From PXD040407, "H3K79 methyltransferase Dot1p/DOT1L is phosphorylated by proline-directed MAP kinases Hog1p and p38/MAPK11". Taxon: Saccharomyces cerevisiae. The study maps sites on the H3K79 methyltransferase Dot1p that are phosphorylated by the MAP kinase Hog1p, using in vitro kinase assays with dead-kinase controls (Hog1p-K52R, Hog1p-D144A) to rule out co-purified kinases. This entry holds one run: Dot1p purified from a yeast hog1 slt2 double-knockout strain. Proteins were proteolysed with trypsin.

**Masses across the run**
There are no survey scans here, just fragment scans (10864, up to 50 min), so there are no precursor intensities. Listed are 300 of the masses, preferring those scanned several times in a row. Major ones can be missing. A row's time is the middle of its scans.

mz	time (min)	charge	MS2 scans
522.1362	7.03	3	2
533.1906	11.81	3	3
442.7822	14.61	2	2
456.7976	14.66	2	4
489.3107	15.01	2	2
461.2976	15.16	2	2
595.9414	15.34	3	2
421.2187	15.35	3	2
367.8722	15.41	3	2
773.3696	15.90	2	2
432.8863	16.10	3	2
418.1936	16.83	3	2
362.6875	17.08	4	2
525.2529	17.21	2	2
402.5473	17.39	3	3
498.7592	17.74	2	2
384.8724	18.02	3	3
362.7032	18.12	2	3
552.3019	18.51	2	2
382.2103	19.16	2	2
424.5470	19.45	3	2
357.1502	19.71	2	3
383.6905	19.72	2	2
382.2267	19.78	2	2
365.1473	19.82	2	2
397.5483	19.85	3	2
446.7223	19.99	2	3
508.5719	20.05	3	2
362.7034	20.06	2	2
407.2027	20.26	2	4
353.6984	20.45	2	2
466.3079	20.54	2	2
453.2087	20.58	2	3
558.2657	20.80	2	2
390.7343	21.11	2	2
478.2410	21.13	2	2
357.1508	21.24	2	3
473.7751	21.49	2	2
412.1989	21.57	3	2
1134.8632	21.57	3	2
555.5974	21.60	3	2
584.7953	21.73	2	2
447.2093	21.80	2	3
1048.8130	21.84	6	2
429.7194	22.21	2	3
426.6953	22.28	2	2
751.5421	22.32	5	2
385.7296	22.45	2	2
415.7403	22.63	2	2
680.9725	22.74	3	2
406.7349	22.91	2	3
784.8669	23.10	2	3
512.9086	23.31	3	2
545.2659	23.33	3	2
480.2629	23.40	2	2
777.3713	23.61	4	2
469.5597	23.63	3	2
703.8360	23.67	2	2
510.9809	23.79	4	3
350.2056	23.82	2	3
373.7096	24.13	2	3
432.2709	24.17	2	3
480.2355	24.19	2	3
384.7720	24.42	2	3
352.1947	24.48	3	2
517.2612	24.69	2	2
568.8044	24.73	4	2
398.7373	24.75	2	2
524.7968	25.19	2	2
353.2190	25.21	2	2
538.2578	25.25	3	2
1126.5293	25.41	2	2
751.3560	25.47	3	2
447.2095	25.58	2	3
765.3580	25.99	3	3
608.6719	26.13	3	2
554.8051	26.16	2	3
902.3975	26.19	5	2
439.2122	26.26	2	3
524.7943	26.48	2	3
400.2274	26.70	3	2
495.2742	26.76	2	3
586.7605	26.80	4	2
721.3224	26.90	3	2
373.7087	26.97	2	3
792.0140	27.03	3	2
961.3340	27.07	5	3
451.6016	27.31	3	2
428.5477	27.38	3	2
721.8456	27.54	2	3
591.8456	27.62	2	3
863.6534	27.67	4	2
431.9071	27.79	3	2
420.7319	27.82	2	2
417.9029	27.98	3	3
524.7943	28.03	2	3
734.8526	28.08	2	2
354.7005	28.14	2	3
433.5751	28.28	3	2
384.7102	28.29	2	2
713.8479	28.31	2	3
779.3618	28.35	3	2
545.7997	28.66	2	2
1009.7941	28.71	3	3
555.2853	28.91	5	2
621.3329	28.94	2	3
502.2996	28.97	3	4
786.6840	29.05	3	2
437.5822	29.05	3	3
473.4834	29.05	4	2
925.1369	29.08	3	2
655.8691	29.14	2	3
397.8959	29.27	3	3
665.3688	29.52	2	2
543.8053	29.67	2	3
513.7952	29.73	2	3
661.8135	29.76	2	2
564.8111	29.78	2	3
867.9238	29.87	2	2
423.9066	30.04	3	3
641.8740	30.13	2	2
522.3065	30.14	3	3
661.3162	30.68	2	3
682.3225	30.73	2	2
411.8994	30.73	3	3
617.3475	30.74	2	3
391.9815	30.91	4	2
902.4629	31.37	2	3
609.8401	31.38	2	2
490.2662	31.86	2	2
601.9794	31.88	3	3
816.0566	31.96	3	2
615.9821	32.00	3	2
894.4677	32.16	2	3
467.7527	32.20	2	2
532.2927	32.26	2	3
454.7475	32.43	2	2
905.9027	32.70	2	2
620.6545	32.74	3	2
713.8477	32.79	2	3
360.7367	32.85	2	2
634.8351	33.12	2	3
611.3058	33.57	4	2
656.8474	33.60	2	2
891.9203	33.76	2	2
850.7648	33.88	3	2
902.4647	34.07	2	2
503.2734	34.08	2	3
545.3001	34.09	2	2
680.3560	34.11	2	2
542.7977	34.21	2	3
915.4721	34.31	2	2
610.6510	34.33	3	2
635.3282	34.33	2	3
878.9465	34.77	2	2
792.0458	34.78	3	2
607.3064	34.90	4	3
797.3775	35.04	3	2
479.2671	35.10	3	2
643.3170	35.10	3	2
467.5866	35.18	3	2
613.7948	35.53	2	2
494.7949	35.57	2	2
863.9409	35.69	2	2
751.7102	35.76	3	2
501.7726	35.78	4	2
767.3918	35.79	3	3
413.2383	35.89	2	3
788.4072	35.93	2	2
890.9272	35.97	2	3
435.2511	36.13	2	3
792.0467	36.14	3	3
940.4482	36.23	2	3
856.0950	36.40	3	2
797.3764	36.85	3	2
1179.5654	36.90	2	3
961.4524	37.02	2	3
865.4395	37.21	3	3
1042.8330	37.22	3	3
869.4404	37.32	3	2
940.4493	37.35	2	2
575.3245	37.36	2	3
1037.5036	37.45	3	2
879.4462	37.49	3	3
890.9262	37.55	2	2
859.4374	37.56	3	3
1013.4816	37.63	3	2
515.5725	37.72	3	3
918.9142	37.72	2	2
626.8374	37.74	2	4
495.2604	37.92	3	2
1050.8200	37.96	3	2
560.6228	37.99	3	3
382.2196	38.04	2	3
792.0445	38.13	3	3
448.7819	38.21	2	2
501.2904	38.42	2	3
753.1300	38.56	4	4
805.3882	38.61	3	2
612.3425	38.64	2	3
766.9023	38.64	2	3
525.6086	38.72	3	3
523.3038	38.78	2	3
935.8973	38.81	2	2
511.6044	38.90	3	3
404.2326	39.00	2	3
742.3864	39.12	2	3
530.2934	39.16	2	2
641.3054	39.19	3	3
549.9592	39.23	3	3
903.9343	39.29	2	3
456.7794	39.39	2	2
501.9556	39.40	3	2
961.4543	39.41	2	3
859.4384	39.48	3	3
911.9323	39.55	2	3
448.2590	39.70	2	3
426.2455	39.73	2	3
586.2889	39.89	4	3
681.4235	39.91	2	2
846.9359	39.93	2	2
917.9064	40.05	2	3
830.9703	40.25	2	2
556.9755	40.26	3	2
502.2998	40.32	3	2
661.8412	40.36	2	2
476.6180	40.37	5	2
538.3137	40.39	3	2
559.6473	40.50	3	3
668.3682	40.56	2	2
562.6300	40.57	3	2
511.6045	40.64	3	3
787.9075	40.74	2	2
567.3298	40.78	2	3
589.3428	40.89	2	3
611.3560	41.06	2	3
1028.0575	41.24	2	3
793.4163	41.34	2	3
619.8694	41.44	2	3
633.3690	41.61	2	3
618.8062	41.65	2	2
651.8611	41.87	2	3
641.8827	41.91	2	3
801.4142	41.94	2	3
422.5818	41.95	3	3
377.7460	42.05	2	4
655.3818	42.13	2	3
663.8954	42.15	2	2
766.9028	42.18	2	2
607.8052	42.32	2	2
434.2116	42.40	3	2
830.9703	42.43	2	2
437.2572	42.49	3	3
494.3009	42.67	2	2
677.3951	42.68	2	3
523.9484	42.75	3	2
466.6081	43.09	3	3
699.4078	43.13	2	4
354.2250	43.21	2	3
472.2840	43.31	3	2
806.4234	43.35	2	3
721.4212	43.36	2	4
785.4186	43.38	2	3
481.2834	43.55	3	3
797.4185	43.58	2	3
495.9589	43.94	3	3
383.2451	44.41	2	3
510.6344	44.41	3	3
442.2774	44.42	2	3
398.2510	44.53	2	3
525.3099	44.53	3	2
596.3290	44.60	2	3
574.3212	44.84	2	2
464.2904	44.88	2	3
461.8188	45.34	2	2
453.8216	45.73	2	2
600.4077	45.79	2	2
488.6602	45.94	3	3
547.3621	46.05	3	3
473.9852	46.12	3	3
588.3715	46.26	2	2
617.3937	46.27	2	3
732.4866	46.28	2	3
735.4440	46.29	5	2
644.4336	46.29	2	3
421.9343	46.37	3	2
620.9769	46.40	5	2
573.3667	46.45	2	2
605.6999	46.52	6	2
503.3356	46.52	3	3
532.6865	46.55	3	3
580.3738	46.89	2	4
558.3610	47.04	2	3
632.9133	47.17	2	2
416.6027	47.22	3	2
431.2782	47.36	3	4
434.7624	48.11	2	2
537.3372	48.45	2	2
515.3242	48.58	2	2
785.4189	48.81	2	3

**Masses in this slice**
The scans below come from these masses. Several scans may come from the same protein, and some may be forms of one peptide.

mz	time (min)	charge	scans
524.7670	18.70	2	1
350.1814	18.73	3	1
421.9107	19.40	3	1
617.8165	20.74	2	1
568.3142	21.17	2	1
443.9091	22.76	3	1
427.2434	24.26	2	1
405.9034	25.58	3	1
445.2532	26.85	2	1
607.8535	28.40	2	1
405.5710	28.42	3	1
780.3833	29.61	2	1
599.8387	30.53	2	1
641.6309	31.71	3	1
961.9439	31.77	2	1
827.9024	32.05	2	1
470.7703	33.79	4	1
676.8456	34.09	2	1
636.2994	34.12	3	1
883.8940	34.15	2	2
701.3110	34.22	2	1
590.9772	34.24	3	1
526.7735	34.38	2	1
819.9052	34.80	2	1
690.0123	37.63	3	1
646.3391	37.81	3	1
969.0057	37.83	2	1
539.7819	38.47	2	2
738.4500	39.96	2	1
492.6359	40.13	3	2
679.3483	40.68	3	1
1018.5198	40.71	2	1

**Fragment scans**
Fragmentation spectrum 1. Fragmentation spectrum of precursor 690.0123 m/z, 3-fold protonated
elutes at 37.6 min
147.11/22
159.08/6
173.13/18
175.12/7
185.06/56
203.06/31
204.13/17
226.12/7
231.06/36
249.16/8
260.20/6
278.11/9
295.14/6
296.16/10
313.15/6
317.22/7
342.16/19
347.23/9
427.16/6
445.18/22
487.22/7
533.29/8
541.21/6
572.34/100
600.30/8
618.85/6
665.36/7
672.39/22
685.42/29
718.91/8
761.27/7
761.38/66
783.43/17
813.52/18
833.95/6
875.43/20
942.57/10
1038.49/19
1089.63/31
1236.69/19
Interpretation: DDNGTESLFFEKLPQSIK
Reliability: 0.99
Runners-up: none found
Assignments:
572.34  y5+
231.06  b2+
203.06  a2+
1089.63  y9+
685.42  y6+
147.11  y1+
1236.69  y10+
813.52  y7+
783.43  y13++
942.57  y8+
347.23  y3+
718.91  y12++
226.12  int PQ
159.08  int GT
618.85  y10++
295.14  int PQS-H2O
833.95  y14++
313.15  int PQS
260.20  y2+

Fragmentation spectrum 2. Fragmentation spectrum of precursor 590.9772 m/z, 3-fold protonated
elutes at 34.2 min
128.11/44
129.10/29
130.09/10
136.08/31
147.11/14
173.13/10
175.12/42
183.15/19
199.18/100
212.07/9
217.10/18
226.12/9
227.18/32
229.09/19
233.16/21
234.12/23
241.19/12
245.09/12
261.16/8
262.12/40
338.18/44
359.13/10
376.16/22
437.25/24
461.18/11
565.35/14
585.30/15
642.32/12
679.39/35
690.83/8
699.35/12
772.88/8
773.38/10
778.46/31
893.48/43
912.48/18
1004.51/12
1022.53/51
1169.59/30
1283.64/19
Interpretation: ILFNNFEDVNKVYR
Reliability: 0.99
Runners-up: none found
Assignments:
199.18  a2+
1022.53  y8+
338.18  y2+
893.48  y7+
175.12  y1+
262.12  int FN
679.39  y5+
227.18  b2+
778.46  y6+
136.08  immonium Y
1169.59  y9+
437.25  y3+
234.12  int FN-CO
376.16  int FNN
233.16  int LF-CO
229.09  int NN
1283.64  y10+
585.30  y9++
565.35  y4+
699.35  y11++
1004.51  y8-H2O+
642.32  y10++
773.38  y12++ isotope
261.16  int LF
690.83  y11-NH3++
772.88  y12++

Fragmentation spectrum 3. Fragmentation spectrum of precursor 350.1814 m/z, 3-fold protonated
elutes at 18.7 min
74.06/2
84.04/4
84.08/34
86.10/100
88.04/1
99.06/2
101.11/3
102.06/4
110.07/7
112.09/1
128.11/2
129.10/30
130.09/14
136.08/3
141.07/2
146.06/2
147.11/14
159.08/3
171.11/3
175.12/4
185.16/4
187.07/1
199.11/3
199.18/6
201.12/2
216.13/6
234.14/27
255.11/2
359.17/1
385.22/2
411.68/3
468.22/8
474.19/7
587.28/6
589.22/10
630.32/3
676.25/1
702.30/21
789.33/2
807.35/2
Interpretation: ILDRSDDSK
Reliability: 0.95
Runners-up: none found
Assignments:
86.10  immonium L/I
84.08  immonium K-NH3
129.10  y1-H2O+
234.14  y2+
130.09  y1-NH3+
147.11  y1+
468.22  y8++
474.19  int DRSD
199.18  a2+
216.13  y2-H2O+
411.68  y7++
101.11  immonium K
74.06  y1++
385.22  int LDR
112.09  immonium R-NH3
88.04  immonium D
359.17  int DRS

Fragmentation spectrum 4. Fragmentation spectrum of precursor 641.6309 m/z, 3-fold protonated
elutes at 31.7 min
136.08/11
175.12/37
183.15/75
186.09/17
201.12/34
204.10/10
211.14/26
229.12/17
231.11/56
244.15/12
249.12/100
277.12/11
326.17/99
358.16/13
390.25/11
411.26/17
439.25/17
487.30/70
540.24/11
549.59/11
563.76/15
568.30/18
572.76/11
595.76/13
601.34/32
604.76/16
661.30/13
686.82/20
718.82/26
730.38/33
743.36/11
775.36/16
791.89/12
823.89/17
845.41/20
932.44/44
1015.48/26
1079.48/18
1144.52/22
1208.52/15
Interpretation: EFPLDIEM(ox)SDENPSKR
Reliability: 0.99
Runners-up: none found
Assignments:
249.12  a2+
326.17  int PLD
183.15  int PL-CO
487.30  y4+
932.44  y8+
175.12  y1+
201.12  int LD-CO
730.38  y6+
601.34  y5+
1015.48  y9-CH4SO+
718.82  y12++
211.14  int PL
1144.52  y10-CH4SO+
845.41  y7+
686.82  y12-CH4SO++
568.30  int PLDIE
1079.48  y9+
439.25  int PLDI
823.89  y14++
229.12  int LD
604.76  y10++
775.36  y13++
1208.52  y10+
595.76  y10-H2O++
358.16  int DIE
661.30  y11++
244.15  y4++
791.89  y14-CH4SO++
390.25  y3+
540.24  y9++
743.36  y13-CH4SO++
277.12  b2+
549.59  y14+++
572.76  y10-CH4SO++

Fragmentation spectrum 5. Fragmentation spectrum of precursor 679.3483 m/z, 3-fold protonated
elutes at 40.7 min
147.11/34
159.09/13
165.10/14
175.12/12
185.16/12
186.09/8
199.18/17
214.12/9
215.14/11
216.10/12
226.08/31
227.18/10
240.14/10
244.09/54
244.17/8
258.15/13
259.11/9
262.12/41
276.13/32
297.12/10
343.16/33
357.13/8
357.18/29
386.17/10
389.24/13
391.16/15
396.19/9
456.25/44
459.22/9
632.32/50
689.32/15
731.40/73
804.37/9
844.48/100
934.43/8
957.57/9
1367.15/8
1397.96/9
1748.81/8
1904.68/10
Interpretation: FQEQGVFNEILVNEIEK
Reliability: 0.99
Runners-up: none found
Assignments:
844.48  y7+
731.40  y6+
244.09  int NE
632.32  y5+
456.25  int LVNE
262.12  int FN
147.11  y1+
343.16  int VNE
276.13  b2+
226.08  int NE-H2O
357.18  int NEI
199.18  int IL-CO
391.16  int FNE
689.32  b6+
389.24  y3+
258.15  y2-H2O+
216.10  int NE-CO
227.18  int IL
259.11  b2-NH3+
214.12  int VN
957.57  y8+
186.09  int QG

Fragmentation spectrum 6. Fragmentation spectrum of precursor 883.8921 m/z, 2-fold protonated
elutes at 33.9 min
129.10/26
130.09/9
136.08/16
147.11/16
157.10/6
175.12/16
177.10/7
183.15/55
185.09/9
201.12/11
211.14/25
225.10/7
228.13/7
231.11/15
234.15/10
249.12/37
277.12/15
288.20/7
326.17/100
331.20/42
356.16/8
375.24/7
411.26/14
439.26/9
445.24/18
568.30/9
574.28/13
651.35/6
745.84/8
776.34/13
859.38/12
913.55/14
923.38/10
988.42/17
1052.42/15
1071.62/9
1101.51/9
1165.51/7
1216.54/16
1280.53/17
Compared with scan 4, the neutral mass is about 156.10 Da lighter. Recurring here: scan 4's b2+. Shifted by that mass: that scan's y3+ to 234.15 (y2+ here), y4+ to 331.20 (y3+ here), y5+ to 445.24 (y4+ here), y6+ to 574.28 (y5+ here), y8+ to 776.34 (y7+ here).
Interpretation: EFPLDIEM(ox)SDENPSK
Reliability: 0.99
Runners-up: none found
Assignments:
326.17  int PLD
331.20  y3+
249.12  a2+
129.10  y1-H2O+
445.24  y4+
1280.53  y11+
988.42  y9-CH4SO+
1216.54  y11-CH4SO+
147.11  y1+
1052.42  y9+
277.12  b2+
574.28  y5+
776.34  y7+
859.38  y8-CH4SO+
234.15  y2+
923.38  y8+
1101.51  y10-CH4SO+
130.09  y1-NH3+
439.26  int PLDI
568.30  int PLDIE
356.16  b3-H2O+
745.84  y13++
1165.51  y10+

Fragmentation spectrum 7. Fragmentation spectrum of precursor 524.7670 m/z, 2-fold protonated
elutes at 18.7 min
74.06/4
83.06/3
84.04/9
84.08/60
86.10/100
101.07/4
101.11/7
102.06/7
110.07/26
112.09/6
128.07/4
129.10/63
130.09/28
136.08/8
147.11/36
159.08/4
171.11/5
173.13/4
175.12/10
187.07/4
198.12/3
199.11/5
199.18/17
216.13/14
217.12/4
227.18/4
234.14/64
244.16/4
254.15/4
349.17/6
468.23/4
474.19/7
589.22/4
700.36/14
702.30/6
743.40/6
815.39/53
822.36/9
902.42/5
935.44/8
The same neutral mass as scan 3, in a different charge state and at about the same time. The peaks in common include that scan's y1+, y2+ and y8++.
Interpretation: ILDRSDDSK
Reliability: 0.99
Runners-up: none found
Assignments:
86.10  immonium L/I
234.14  y2+
129.10  y1-H2O+
84.08  immonium K-NH3
815.39  b7+
147.11  y1+
130.09  y1-NH3+
199.18  a2+
216.13  y2-H2O+
700.36  b6+
822.36  y7+
935.44  y8+
101.11  immonium K
474.19  int DRSD
112.09  immonium R-NH3
349.17  y3+
902.42  b8+
468.23  y8++
227.18  b2+
217.12  y2-NH3+

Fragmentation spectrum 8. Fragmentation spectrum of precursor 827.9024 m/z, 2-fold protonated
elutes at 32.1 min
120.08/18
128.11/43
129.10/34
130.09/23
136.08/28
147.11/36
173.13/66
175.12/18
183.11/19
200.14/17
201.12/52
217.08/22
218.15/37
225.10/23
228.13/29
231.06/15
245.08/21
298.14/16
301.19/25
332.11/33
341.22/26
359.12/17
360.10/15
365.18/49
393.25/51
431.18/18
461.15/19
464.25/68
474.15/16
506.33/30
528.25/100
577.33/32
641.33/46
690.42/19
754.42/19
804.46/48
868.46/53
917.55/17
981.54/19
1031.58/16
Interpretation: VTDDENINLIYM(ox)AK
Reliability: 0.99
Runners-up: none found
Assignments:
528.25  y4+
464.25  y4-CH4SO+
173.13  a2+
868.46  y7+
201.12  b2+
365.18  y3+
804.46  y7-CH4SO+
641.33  y5+
218.15  y2+
147.11  y1+
129.10  y1-H2O+
332.11  int TDD
577.33  y5-CH4SO+
228.13  int NI
136.08  immonium Y
341.22  int INL
301.19  y3-CH4SO+
130.09  y1-NH3+
217.08  int TD
245.08  int DE
461.15  int TDDE
981.54  y8+
690.42  y6-CH4SO+
754.42  y6+
183.11  b2-H2O+
431.18  b4+
359.12  int DEN
200.14  y2-H2O+
917.55  y8-CH4SO+
1031.58  y9-CH4SO+
474.15  int DDEN
298.14  b3-H2O+
360.10  int DDE
231.06  int DD

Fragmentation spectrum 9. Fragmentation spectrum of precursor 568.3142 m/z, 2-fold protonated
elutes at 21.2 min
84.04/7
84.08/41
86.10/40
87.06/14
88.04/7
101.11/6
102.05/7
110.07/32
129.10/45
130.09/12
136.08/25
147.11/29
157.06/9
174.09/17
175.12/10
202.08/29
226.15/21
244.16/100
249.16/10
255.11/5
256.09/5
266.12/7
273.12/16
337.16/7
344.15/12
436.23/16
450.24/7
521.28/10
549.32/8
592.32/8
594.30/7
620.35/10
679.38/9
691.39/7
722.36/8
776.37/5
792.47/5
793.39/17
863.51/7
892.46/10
Interpretation: NSAALHQAVPK
Reliability: 0.99
Runners-up: none found
Assignments:
244.16  y2+
129.10  y1-H2O+
84.08  immonium K-NH3
86.10  immonium L/I
110.07  immonium H
147.11  y1+
202.08  b2+
226.15  y2-H2O+
174.09  a2+
793.39  b8+
273.12  b3+
436.23  int HQAV
87.06  a1+
344.15  b4+
130.09  y1-NH3+
892.46  b9+
679.38  y6+
722.36  b7+
84.04  immonium Q-NH3
337.16  int HQA
450.24  int ALHQ
266.12  int HQ
594.30  b6+
863.51  y8+
101.11  immonium K
792.47  y7+
776.37  b8-NH3+
256.09  b3-NH3+
255.11  b3-H2O+

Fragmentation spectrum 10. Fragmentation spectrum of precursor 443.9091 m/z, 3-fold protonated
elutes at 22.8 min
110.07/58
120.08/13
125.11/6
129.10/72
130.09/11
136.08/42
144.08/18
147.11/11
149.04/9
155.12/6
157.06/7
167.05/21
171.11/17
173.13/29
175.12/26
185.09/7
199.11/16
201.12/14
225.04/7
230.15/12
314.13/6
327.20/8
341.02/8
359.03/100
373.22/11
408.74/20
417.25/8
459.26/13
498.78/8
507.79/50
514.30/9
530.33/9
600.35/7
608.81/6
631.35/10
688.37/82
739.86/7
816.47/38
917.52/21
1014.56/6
Interpretation: LSDPTKGTQNLR
Reliability: 0.99
Runners-up: none found
Assignments:
688.37  y6+
507.79  y9++
816.47  y7+
173.13  a2+
175.12  y1+
917.52  y8+
408.74  y7++
201.12  b2+
459.26  y8++
631.35  y5+
498.78  y9-H2O++
327.20  int PTK
608.81  y11++
314.13  int DPT

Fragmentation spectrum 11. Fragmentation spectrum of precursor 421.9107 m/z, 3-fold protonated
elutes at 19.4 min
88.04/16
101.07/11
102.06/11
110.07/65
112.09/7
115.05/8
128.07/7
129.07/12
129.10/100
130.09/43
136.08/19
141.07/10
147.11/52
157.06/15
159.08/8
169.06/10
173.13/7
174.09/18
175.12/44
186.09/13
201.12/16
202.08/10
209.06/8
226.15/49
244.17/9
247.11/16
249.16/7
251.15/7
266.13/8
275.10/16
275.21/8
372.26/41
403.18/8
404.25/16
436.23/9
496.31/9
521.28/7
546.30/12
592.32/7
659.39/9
Against scan 9, this peptide measures about 128.10 Da heavier. The peaks in common include that scan's b2+ and y1+. Moved by the same mass: that scan's y2+ to 372.26 (y3+ here).
Interpretation: NSAALHQAVPKK
Reliability: 0.99
Runners-up: none found
Assignments:
129.10  y1-H2O+
110.07  immonium H
147.11  y1+
130.09  y1-NH3+
372.26  y3+
174.09  a2+
404.25  y7++
101.07  immonium Q
202.08  b2+
436.23  int HQAV
496.31  y9++
275.21  y2+

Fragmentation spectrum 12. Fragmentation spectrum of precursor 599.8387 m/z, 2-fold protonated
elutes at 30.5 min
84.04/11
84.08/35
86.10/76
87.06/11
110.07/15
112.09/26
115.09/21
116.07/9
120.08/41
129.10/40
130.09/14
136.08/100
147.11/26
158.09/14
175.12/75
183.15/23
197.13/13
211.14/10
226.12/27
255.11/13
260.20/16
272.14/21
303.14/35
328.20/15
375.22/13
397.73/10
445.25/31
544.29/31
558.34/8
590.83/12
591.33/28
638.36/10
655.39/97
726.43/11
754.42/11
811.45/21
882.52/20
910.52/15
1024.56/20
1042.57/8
Interpretation: (pyro)-QLYRPIGVNR
Reliability: 0.99
Runners-up: none found
Assignments:
136.08  immonium Y
655.39  y6+
86.10  immonium L/I
175.12  y1+
445.25  y4+
544.29  b4+
591.33  p-NH3++
112.09  immonium R-NH3
183.15  int PI-CO
272.14  y2-NH3+
811.45  b7+
882.52  a8+
1024.56  b9+
910.52  b8+
328.20  y6++
158.09  y1-NH3+
197.13  a2+
590.83  p-H2O++
87.06  immonium N
726.43  a6+
754.42  b6+
84.04  a1+
211.14  int PI
638.36  y6-NH3+
397.73  y7-NH3++
558.34  y5+

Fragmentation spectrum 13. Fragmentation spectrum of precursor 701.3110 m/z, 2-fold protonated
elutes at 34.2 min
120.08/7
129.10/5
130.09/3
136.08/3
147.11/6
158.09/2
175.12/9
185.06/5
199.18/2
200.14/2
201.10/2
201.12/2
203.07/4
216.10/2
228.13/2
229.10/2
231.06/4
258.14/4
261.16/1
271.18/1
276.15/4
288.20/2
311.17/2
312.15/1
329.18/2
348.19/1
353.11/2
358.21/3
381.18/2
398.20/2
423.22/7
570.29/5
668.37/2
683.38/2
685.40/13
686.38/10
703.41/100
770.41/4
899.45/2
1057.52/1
Against scan 1, the neutral mass is about 666.41 Da lighter. Recurring here: scan 1's b2+ and y1+. Moved by the same mass: that scan's y8+ to 276.15 (y2+ here), y9+ to 423.22 (y3+ here), y10+ to 570.29 (y4+ here).
Interpretation: DDNGTESLFFEK
Reliability: 0.99
Runners-up: none found
Assignments:
120.08  immonium F
423.22  y3+
147.11  y1+
129.10  y1-H2O+
570.29  y4+
203.07  a2+
258.14  y2-H2O+
231.06  b2+
770.41  y6+
276.15  y2+
130.09  y1-NH3+
899.45  y7+
683.38  y5+
348.19  int SLF
1057.52  y9+

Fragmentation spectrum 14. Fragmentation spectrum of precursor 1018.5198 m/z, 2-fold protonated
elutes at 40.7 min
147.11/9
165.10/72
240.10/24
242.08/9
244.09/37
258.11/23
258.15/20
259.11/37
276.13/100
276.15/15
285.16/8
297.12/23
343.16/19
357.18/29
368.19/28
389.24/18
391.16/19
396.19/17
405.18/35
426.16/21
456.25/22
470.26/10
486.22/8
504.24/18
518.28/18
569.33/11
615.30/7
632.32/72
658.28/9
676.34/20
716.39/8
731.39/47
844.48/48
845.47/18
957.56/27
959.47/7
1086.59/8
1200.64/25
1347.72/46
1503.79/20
The same neutral mass as scan 5, at another charge and at about the same time. The peaks in common include scan 5's b2+, y1+, y3+, y5+, y6+, y7+ and y8+.
Interpretation: FQEQGVFNEILVNEIEK
Reliability: 0.99
Runners-up: none found
Assignments:
276.13  b2+
632.32  y5+
844.48  y7+
731.39  y6+
1347.72  y11+
244.09  int NE
259.11  b2-NH3+
405.18  b3+
357.18  int NEI
957.56  y8+
1200.64  y10+
240.10  int QE-H2O
258.11  int QE
456.25  int LVNE
1503.79  y13+
258.15  y2-H2O+
391.16  int FNE
343.16  int VNE
389.24  y3+
504.24  int FNEI
518.28  y4+
276.15  y2+
470.26  int NEIL
147.11  y1+
486.22  int NEIE
1086.59  y9+
285.16  int QGV
615.30  y5-NH3+

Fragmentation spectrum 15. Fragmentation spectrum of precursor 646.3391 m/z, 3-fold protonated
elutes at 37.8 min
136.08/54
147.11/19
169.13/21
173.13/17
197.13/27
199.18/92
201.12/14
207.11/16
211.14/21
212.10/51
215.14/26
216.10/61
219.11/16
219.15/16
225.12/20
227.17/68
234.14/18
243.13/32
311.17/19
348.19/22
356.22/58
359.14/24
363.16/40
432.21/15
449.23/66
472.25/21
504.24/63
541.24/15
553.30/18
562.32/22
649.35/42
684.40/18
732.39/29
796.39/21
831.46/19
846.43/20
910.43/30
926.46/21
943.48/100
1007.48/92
Interpretation: LLEISQFVPNM(ox)SITNSK
Reliability: 0.99
Runners-up: none found
Assignments:
943.48  y9-CH4SO+
1007.48  y9+
199.18  a2+
227.17  b2+
449.23  y4+
504.24  y9++
216.10  int SQ
356.22  b3+
212.10  int PN
649.35  y6+
363.16  int SQF
243.13  int LE
910.43  y8+
732.39  y7-CH4SO+
197.13  int VP
215.14  int IT
359.14  int PNM(ox)
562.32  y5+
348.19  y3+
472.25  y9-CH4SO++
169.13  int VP-CO
796.39  y7+
225.12  y4++
846.43  y8-CH4SO+
831.46  b7+
147.11  y1+
311.17  int VPN
684.40  b6+
234.14  y2+
173.13  int IS-CO
432.21  y4-NH3+
201.12  int IS

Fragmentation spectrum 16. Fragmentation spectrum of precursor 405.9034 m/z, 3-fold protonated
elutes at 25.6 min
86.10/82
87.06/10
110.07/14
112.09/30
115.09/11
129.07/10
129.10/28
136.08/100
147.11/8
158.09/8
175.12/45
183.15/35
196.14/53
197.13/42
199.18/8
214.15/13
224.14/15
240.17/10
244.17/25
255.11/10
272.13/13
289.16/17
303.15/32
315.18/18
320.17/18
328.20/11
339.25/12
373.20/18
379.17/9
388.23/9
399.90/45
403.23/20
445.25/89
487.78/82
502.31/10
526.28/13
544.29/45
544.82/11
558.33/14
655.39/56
Against scan 12, the neutral mass is about 17.03 Da heavier. Recurring here: that scan's y1+, y4+, y5+, y6+ and y6++.
Interpretation: QLYRPIGVNR
Reliability: 0.99
Runners-up: none found
Assignments:
136.08  immonium Y
445.25  y4+
487.78  y8++
86.10  immonium L/I
655.39  y6+
399.90  p-H2O+++
175.12  y1+
544.29  b4-NH3+
112.09  immonium R-NH3
320.17  int YR
289.16  y2+
224.14  b2-H2O+
558.33  y5+
214.15  a2+
272.13  y2-NH3+
328.20  y6++
87.06  immonium N
388.23  y3+
158.09  y1-NH3+

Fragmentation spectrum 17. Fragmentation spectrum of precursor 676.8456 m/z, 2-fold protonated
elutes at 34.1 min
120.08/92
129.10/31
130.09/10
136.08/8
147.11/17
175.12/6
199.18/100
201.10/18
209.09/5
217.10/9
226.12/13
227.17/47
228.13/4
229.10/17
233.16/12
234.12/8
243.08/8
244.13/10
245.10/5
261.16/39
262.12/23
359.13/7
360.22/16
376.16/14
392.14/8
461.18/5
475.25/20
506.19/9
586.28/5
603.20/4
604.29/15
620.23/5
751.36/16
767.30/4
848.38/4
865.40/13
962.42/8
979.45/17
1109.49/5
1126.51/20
Compared with scan 2, this peptide measures about 418.23 Da lighter. Recurring here: that scan's b2+. Moved by the same mass: that scan's y4+ to 147.11 (y1+ here), y5+ to 261.16 (y2+ here), y6+ to 360.22 (y3+ here), y7+ to 475.25 (y4+ here), y8+ to 604.29 (y5+ here).
Interpretation: ILFNNFEDVNK
Reliability: 0.99
Runners-up: none found
Assignments:
199.18  a2+
120.08  immonium F
227.17  b2+
261.16  y2+
129.10  y1-H2O+
262.12  int FN
475.25  y4+
1126.51  y9+
979.45  y8+
147.11  y1+
360.22  y3+
751.36  y6+
604.29  y5+
376.16  int FNN
865.40  y7+
244.13  y2-NH3+
130.09  y1-NH3+
506.19  int NFED
234.12  int FN-CO
392.14  int FED
962.42  y8-NH3+
586.28  y5-H2O+
1109.49  y9-NH3+
848.38  y7-NH3+

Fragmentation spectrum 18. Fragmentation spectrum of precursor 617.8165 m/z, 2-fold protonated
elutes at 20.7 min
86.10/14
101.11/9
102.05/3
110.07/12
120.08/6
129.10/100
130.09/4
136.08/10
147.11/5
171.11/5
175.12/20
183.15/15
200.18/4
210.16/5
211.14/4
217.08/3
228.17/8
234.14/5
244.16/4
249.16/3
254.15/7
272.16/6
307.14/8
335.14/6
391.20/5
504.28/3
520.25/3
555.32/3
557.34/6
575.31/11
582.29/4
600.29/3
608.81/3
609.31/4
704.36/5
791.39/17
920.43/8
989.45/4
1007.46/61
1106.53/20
Interpretation: KVSESEAISER
Reliability: 0.99
Runners-up: none found
Assignments:
1007.46  y9+
175.12  y1+
1106.53  y10+
791.39  y7+
86.10  immonium L/I
575.31  y5+
101.11  a1+
228.17  b2+
920.43  y8+
254.15  int AIS-H2O
272.16  int AIS
391.20  y3+
210.16  b2-H2O+
704.36  y6+
200.18  a2+
989.45  y9-H2O+
211.14  b2-NH3+
609.31  p-NH3++
504.28  y4+
217.08  int SE
102.05  immonium E
608.81  p-H2O++

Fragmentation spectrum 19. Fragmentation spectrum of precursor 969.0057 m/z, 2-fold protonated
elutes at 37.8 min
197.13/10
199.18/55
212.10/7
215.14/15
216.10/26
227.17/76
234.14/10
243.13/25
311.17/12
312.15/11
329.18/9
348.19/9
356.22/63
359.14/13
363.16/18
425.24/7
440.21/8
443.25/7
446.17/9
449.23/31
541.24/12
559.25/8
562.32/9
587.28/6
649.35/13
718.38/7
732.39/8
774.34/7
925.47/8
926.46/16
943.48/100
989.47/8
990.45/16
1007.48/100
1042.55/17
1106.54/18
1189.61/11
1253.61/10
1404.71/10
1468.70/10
Same neutral mass as scan 15, at another charge and at about the same time. Shared peaks include that scan's b2+, b3+, y2+, y3+, y4+, y5+, y6+ and y9+.
Interpretation: LLEISQFVPNM(ox)SITNSK
Reliability: 0.99
Runners-up: none found
Assignments:
1007.48  y9+
943.48  y9-CH4SO+
227.17  b2+
356.22  b3+
199.18  a2+
449.23  y4+
216.10  int SQ
243.13  int LE
363.16  int SQF
1106.54  y10+
1042.55  y10-CH4SO+
990.45  y9-NH3+
215.14  int IT
649.35  y6+
359.14  int PNM(ox)
311.17  int VPN
1189.61  y11-CH4SO+
1404.71  y13-CH4SO+
197.13  int VP
1468.70  y13+
234.14  y2+
1253.61  y11+
329.18  int ISQ
562.32  y5+
446.17  int PNM(ox)S
348.19  y3+
559.25  int PNM(ox)SI
732.39  y7-CH4SO+
989.47  y9-H2O+
212.10  int PN
443.25  int LEIS

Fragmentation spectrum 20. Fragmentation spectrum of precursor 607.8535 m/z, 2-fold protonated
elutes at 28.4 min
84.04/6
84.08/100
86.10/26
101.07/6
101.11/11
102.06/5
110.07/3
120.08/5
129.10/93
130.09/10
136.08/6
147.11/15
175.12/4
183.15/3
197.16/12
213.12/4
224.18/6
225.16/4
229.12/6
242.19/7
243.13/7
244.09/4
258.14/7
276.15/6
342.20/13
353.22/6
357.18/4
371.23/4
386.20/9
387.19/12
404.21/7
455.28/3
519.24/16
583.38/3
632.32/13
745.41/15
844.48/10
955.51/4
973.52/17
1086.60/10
Interpretation: KLEVLLDQEK
Reliability: 0.99
Runners-up: none found
Assignments:
84.08  immonium K-NH3
129.10  y1-H2O+
86.10  immonium L/I
973.52  y8+
519.24  y4+
745.41  y6+
147.11  y1+
342.20  int LEV
632.32  y5+
387.19  y3-NH3+
101.11  a1+
130.09  y1-NH3+
844.48  y7+
1086.60  y9+
386.20  y3-H2O+
258.14  y2-H2O+
404.21  y3+
242.19  b2+
243.13  int LE
84.04  immonium E-H2O
224.18  b2-H2O+
276.15  y2+
229.12  int EV
353.22  b3-H2O+
101.07  immonium Q
102.06  immonium E
371.23  b3+
225.16  b2-NH3+
244.09  int DQ
955.51  y8-H2O+
357.18  int LDQ
583.38  b5+
455.28  int LEVL

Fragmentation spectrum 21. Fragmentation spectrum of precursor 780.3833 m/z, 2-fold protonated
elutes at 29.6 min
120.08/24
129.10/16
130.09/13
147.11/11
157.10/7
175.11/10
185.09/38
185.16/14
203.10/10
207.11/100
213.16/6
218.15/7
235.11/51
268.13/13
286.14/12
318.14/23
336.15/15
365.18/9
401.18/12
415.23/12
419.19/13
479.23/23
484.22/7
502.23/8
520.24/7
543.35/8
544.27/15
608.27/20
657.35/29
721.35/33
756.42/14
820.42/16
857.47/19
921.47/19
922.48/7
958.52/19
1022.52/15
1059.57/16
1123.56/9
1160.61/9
Interpretation: SFTTTTTVLENM(ox)AK
Reliability: 0.99
Runners-up: none found
Assignments:
207.11  a2+
235.11  b2+
185.09  int TT-H2O
721.35  y6+
657.35  y6-CH4SO+
120.08  immonium F
479.23  y4+
318.14  b3-H2O+
608.27  y5+
958.52  y9-CH4SO+
857.47  y8-CH4SO+
921.47  y8+
129.10  y1-H2O+
820.42  y7+
1059.57  y10-CH4SO+
1022.52  y9+
544.27  y5-CH4SO+
336.15  b3+
185.16  int VL-CO
756.42  y7-CH4SO+
419.19  b4-H2O+
130.09  y1-NH3+
415.23  y4-CH4SO+
147.11  y1+
203.10  int TT
175.11  int TT-CO
1160.61  y11-CH4SO+
365.18  y3+
1123.56  y10+
218.15  y2+
520.24  b5-H2O+
213.16  int VL

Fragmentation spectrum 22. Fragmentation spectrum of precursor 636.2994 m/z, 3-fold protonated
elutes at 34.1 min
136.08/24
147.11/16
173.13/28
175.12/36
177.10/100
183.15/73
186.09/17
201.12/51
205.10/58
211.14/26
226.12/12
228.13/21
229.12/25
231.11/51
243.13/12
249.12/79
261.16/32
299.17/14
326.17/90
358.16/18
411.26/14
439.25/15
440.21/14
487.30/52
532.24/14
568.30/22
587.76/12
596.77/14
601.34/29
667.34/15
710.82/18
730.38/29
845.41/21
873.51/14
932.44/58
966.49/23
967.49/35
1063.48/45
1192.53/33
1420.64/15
Relative to scan 4, the neutral mass is about 15.99 Da lighter. Shared peaks include scan 4's y1+, y4+, y5+, y6+, y7+ and y8+. Moved by the same mass, divided by the ion's charge: scan 4's y9+ to 1063.48, y9++ to 532.24, y10+ to 1192.53, y10++ to 596.77, y12++ to 710.82.
Interpretation: EFPLDIEMSDENPSKR
Reliability: 0.99
Runners-up: none found
Assignments:
326.17  int PLD
249.12  a2+
932.44  y8+
487.30  y4+
1063.48  y9+
175.12  y1+
1192.53  y10+
730.38  y6+
601.34  y5+
568.30  int PLDIE
845.41  y7+
358.16  int DIE
710.82  y12++
439.25  int PLDI
1420.64  y12+
532.24  y9++
596.77  y10++
587.76  y10-H2O++

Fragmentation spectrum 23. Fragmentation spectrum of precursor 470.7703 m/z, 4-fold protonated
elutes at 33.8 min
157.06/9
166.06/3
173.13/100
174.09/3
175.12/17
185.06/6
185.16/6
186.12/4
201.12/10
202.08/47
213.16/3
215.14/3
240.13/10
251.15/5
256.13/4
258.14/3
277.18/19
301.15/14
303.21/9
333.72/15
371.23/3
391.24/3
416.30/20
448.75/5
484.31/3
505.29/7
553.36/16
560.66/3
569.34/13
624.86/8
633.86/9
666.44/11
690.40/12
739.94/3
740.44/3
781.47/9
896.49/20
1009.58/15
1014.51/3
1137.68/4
Interpretation: SISNVLEKIDDIHIKR
Reliability: 0.99
Runners-up: none found
Assignments:
173.13  a2+
202.08  int SN
896.49  y7+
416.30  y3+
277.18  y4++
175.12  y1+
553.36  y4+
1009.58  y8+
333.72  y5++
301.15  int SNV
569.34  y9++
690.40  y11++
666.44  y5+
240.13  int EK-H2O
201.12  b2+
781.47  y6+
303.21  y2+
633.86  y10++
624.86  y10-H2O++
505.29  y8++
185.16  int VL-CO
251.15  int IH
448.75  y7++
1137.68  y9+
371.23  int LEK
560.66  y14+++
174.09  int SN-CO
740.44  y12++ isotope
213.16  int VL
739.94  y12++
484.31  int LEKI
258.14  int EK
391.24  y6++

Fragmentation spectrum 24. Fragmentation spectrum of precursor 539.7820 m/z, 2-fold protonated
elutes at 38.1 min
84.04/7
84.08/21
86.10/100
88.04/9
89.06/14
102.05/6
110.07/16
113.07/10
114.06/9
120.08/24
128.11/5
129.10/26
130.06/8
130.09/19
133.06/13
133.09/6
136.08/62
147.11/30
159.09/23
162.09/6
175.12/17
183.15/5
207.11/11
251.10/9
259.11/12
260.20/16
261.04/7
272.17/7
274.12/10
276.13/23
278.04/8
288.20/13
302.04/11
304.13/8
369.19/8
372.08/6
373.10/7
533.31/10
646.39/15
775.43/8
Interpretation: (+26)-NYELSWIK
Reliability: 0.85
Runners-up: none found
Assignments:
86.10  immonium L/I
136.08  immonium Y
147.11  y1+
129.10  y1-H2O+
159.09  immonium W
276.13  a2+
84.08  immonium K-NH3
130.09  y1-NH3+
260.20  y2+
646.39  y5+
533.31  y4+
113.07  a1+
274.12  int SW
304.13  b2+
775.43  y6+
84.04  immonium E-H2O
102.05  immonium E

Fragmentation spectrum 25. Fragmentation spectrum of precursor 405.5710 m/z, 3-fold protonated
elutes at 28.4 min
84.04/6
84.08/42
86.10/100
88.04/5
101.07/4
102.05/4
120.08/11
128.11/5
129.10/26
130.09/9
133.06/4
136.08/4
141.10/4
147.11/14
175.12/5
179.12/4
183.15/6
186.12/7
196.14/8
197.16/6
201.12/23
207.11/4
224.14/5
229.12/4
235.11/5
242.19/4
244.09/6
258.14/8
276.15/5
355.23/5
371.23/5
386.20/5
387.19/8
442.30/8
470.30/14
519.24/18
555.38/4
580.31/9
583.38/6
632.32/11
The same neutral mass as scan 20, in a different charge state and at about the same time. The peaks in common include that scan's b2+, b3+, b5+, y1+, y2+, y4+ and y5+.
Interpretation: KLEVLLDQEK
Reliability: 0.99
Runners-up: none found
Assignments:
86.10  immonium L/I
84.08  immonium K-NH3
129.10  y1-H2O+
201.12  int EV-CO
519.24  y4+
147.11  y1+
470.30  b4+
632.32  y5+
130.09  y1-NH3+
258.14  y2-H2O+
387.19  y3-NH3+
442.30  a4+
244.09  int DQ
84.04  immonium E-H2O
583.38  b5+
276.15  y2+
88.04  immonium D
386.20  y3-H2O+
371.23  b3+
102.05  immonium E
229.12  int EV
101.07  immonium Q
242.19  b2+
555.38  a5+

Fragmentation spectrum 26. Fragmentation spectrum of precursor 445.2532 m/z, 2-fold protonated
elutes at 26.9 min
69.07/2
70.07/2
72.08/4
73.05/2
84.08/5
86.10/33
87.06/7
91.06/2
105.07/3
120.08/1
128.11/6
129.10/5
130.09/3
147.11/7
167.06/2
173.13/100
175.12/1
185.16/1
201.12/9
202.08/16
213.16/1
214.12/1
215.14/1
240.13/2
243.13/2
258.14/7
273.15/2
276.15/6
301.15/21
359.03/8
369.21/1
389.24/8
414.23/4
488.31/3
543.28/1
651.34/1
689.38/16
Interpretation: SISNVLEK
Reliability: 0.99
Runners-up: none found
Assignments:
173.13  a2+
86.10  immonium L/I
301.15  int SNV
202.08  int SN
689.38  y6+
201.12  b2+
389.24  y3+
87.06  immonium N
147.11  y1+
258.14  y2-H2O+
276.15  y2+
129.10  y1-H2O+
84.08  immonium K-NH3
414.23  int ISNV
72.08  immonium V
130.09  y1-NH3+
488.31  y4+
243.13  int LE
185.16  int VL-CO
213.16  int VL
214.12  int NV
215.14  int LE-CO

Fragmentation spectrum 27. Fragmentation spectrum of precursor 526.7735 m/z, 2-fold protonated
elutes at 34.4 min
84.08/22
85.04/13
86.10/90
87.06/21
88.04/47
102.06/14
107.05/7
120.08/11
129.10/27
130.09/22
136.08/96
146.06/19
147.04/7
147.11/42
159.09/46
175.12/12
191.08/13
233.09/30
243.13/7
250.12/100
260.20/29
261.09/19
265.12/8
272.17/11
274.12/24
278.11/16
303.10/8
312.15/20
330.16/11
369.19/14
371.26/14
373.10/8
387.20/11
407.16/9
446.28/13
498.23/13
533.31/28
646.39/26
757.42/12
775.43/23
Relative to scan 24, the neutral mass is about 26.02 Da lighter. Shared peaks include that scan's y1+, y2+, y4+, y5+ and y6+. Moved by the same mass: that scan's b2+ to 278.11.
Interpretation: NYELSWIK
Reliability: 0.99
Runners-up: none found
Assignments:
250.12  a2+
136.08  immonium Y
86.10  immonium L/I
159.09  immonium W
147.11  y1+
260.20  y2+
533.31  y4+
129.10  y1-H2O+
646.39  y5+
274.12  int SW
775.43  y6+
84.08  immonium K-NH3
130.09  y1-NH3+
87.06  a1+
312.15  int ELS-H2O
261.09  b2-NH3+
278.11  b2+
102.06  immonium E
369.19  int LSW-H2O
446.28  y3+
757.42  y6-H2O+
387.20  int LSW
330.16  int ELS
407.16  b3+
243.13  int EL

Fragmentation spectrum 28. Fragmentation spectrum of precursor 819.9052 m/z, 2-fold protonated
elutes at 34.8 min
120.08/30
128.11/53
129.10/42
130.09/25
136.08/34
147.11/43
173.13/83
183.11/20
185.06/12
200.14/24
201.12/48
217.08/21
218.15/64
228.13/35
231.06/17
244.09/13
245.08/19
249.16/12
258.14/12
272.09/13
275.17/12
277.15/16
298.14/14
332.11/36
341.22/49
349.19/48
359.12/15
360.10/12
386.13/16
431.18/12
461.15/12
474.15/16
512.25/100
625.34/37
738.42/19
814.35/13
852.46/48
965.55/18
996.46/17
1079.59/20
Relative to scan 8, this peptide measures about 15.99 Da lighter. Shared peaks include that scan's b2+, b4+, y1+ and y2+. Moved by the same mass: that scan's y3+ to 349.19, y4+ to 512.25, y5+ to 625.34, y6+ to 738.42, y7+ to 852.46.
Interpretation: VTDDENINLIYMAK
Reliability: 0.99
Runners-up: none found
Assignments:
512.25  y4+
173.13  a2+
218.15  y2+
341.22  int INL
349.19  y3+
852.46  y7+
201.12  b2+
147.11  y1+
129.10  y1-H2O+
625.34  y5+
332.11  int TDD
228.13  int NI
136.08  immonium Y
130.09  y1-NH3+
200.14  y2-H2O+
217.08  int TD
1079.59  y9+
183.11  b2-H2O+
245.08  int DE
738.42  y6+
965.55  y8+
996.46  b9-H2O+
231.06  int DD
277.15  int IY
474.15  int DDEN
359.12  int DEN
298.14  b3-H2O+
244.09  int EN
360.10  int DDE
461.15  int TDDE
249.16  int IY-CO
431.18  b4+

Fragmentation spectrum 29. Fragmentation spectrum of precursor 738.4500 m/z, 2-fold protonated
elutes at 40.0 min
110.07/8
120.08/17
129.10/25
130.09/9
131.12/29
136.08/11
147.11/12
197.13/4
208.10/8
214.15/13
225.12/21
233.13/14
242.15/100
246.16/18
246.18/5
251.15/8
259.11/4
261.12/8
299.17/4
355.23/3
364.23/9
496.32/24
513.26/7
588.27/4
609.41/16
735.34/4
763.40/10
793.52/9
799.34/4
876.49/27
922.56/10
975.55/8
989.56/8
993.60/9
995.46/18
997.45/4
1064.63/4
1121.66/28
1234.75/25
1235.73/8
Interpretation: IQIGAAEAILHLVK
Reliability: 0.99
Runners-up: none found
Assignments:
242.15  b2+
1121.66  y11+
129.10  y1-H2O+
1234.75  y12+
496.32  y4+
225.12  b2-NH3+
609.41  y5+
214.15  a2+
147.11  y1+
922.56  y8+
364.23  int ILH
993.60  y9+
793.52  y7+
130.09  y1-NH3+
251.15  int LH
110.07  immonium H
246.18  y2+
299.17  int QIG
1064.63  y10+
355.23  b3+

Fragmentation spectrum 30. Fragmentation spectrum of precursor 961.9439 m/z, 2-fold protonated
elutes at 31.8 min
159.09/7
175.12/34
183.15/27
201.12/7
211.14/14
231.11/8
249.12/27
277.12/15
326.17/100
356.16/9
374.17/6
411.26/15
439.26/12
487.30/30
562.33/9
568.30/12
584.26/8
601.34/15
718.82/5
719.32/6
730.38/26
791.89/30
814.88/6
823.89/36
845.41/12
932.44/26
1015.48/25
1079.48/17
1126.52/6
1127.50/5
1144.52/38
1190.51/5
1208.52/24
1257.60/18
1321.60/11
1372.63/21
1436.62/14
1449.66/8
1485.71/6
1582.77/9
Same neutral mass as scan 4, in a different charge state and at about the same time. Recurring here: that scan's y5+, y6+, y7+, y8+, y9+, y10+, y12++ and y14++.
Interpretation: EFPLDIEM(ox)SDENPSKR
Reliability: 0.99
Runners-up: none found
Assignments:
326.17  int PLD
1144.52  y10-CH4SO+
823.89  y14++
175.12  y1+
791.89  y14-CH4SO++
487.30  y4+
249.12  a2+
183.15  int PL-CO
932.44  y8+
730.38  y6+
1015.48  y9-CH4SO+
1208.52  y10+
1372.63  y12-CH4SO+
1257.60  y11-CH4SO+
1079.48  y9+
277.12  b2+
601.34  y5+
211.14  int PL
1436.62  y12+
568.30  int PLDIE
845.41  y7+
439.26  int PLDI
1321.60  y11+
356.16  b3-H2O+
1582.77  y14-CH4SO+
584.26  b5-H2O+
1485.71  y13-CH4SO+
719.32  y12++ isotope
374.17  b3+
814.88  y14-H2O++
1190.51  y10-H2O+
718.82  y12++

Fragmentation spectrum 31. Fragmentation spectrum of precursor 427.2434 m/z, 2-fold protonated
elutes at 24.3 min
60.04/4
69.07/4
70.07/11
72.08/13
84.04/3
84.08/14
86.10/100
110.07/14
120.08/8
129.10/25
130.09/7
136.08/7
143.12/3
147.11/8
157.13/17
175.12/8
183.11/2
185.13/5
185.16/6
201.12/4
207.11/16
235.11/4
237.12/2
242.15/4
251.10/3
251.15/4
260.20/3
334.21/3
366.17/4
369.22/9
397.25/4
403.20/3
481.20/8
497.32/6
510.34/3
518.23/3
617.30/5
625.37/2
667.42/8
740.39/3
Interpretation: IDDIHIK
Reliability: 0.99
Runners-up: none found
Assignments:
86.10  immonium L/I
129.10  y1-H2O+
110.07  immonium H
84.08  immonium K-NH3
481.20  int DDIH
147.11  y1+
130.09  y1-NH3+
251.15  int IH
366.17  int DIH
201.12  a2+
397.25  y3+
740.39  y6+
510.34  y4+
260.20  y2+
625.37  y5+

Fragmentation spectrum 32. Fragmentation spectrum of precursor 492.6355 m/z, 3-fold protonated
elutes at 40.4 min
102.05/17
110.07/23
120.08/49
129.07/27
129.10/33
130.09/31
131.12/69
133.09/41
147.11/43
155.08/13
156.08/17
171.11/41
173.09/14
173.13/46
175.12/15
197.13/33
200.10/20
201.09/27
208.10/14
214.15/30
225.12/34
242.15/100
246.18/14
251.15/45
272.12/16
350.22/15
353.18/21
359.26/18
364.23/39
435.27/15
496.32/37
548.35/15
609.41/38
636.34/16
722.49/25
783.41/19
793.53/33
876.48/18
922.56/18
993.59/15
The same neutral mass as scan 29, at another charge and at about the same time. Recurring here: that scan's b2+, y1+, y2+, y4+, y5+, y7+, y8+ and y9+.
Interpretation: IQIGAAEAILHLVK
Reliability: 0.99
Runners-up: none found
Assignments:
242.15  b2+
147.11  y1+
364.23  int ILH
609.41  y5+
496.32  y4+
225.12  b2-NH3+
793.53  y7+
129.10  y1-H2O+
130.09  y1-NH3+
214.15  a2+
722.49  y6+
110.07  immonium H
200.10  int GAA
922.56  y8+
359.26  y3+
102.05  immonium E
272.12  int AAE
993.59  y9+
435.27  int AILH
350.22  int HLV
246.18  y2+

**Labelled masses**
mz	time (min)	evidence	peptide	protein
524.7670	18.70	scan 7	ILDRSDDSK	BEM2
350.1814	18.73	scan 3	ILDRSDDSK	BEM2
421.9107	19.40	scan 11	NSAALHQAVPKK	BEM2
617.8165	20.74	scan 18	KVSESEAISER	BEM2
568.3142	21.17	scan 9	NSAALHQAVPK	BEM2
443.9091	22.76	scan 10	LSDPTKGTQNLR	BEM2
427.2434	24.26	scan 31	IDDIHIK	BEM2
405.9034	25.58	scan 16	QLYRPIGVNR	BEM2
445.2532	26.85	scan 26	SISNVLEK	BEM2
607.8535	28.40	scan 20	KLEVLLDQEK	BEM2
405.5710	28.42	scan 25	KLEVLLDQEK	BEM2
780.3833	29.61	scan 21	SFTTTTTVLENM(ox)AK	BEM2
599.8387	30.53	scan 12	(pyro)-QLYRPIGVNR	BEM2
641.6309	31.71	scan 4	EFPLDIEM(ox)SDENPSKR	BEM2
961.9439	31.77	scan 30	EFPLDIEM(ox)SDENPSKR	BEM2
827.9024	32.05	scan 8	VTDDENINLIYM(ox)AK	BEM2
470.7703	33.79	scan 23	SISNVLEKIDDIHIKR	BEM2
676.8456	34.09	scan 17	ILFNNFEDVNK	BEM2
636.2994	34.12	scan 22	EFPLDIEMSDENPSKR	BEM2
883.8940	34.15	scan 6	EFPLDIEM(ox)SDENPSK	BEM2
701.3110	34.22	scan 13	DDNGTESLFFEK	BEM2
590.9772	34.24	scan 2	ILFNNFEDVNKVYR	BEM2
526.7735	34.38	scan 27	NYELSWIK	BEM2
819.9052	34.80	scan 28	VTDDENINLIYMAK	BEM2
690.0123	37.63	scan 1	DDNGTESLFFEKLPQSIK	BEM2
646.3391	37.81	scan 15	LLEISQFVPNM(ox)SITNSK	BEM2
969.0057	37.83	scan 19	LLEISQFVPNM(ox)SITNSK	BEM2
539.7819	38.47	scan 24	(+26)-NYELSWIK	BEM2
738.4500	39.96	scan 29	IQIGAAEAILHLVK	BEM2
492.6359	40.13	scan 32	IQIGAAEAILHLVK	BEM2
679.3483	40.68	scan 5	FQEQGVFNEILVNEIEK	BEM2
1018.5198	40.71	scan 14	FQEQGVFNEILVNEIEK	BEM2

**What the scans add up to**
- Scans 1, 2, 3, 4, 5, 6, 7, 8, 9, 10, 11, 12, 13, 14, 15, 16, 17, 18, 19, 20, 21, 22, 23, 24, 25, 26, 27, 28, 29, 30, 31 and 32: 22 peptides of GTPase-activating protein BEM2/IPL2 (BEM2, P39960). These scans cover residues 1159-1172, 1187-1195, 1221-1248, 1321-1330, 1458-1475, 1560-1567, 1572-1599, 1625-1641, 1667-1682, 1688-1701, 1706-1733, 1740-1749 and 1753-1764 of its 2167 residues.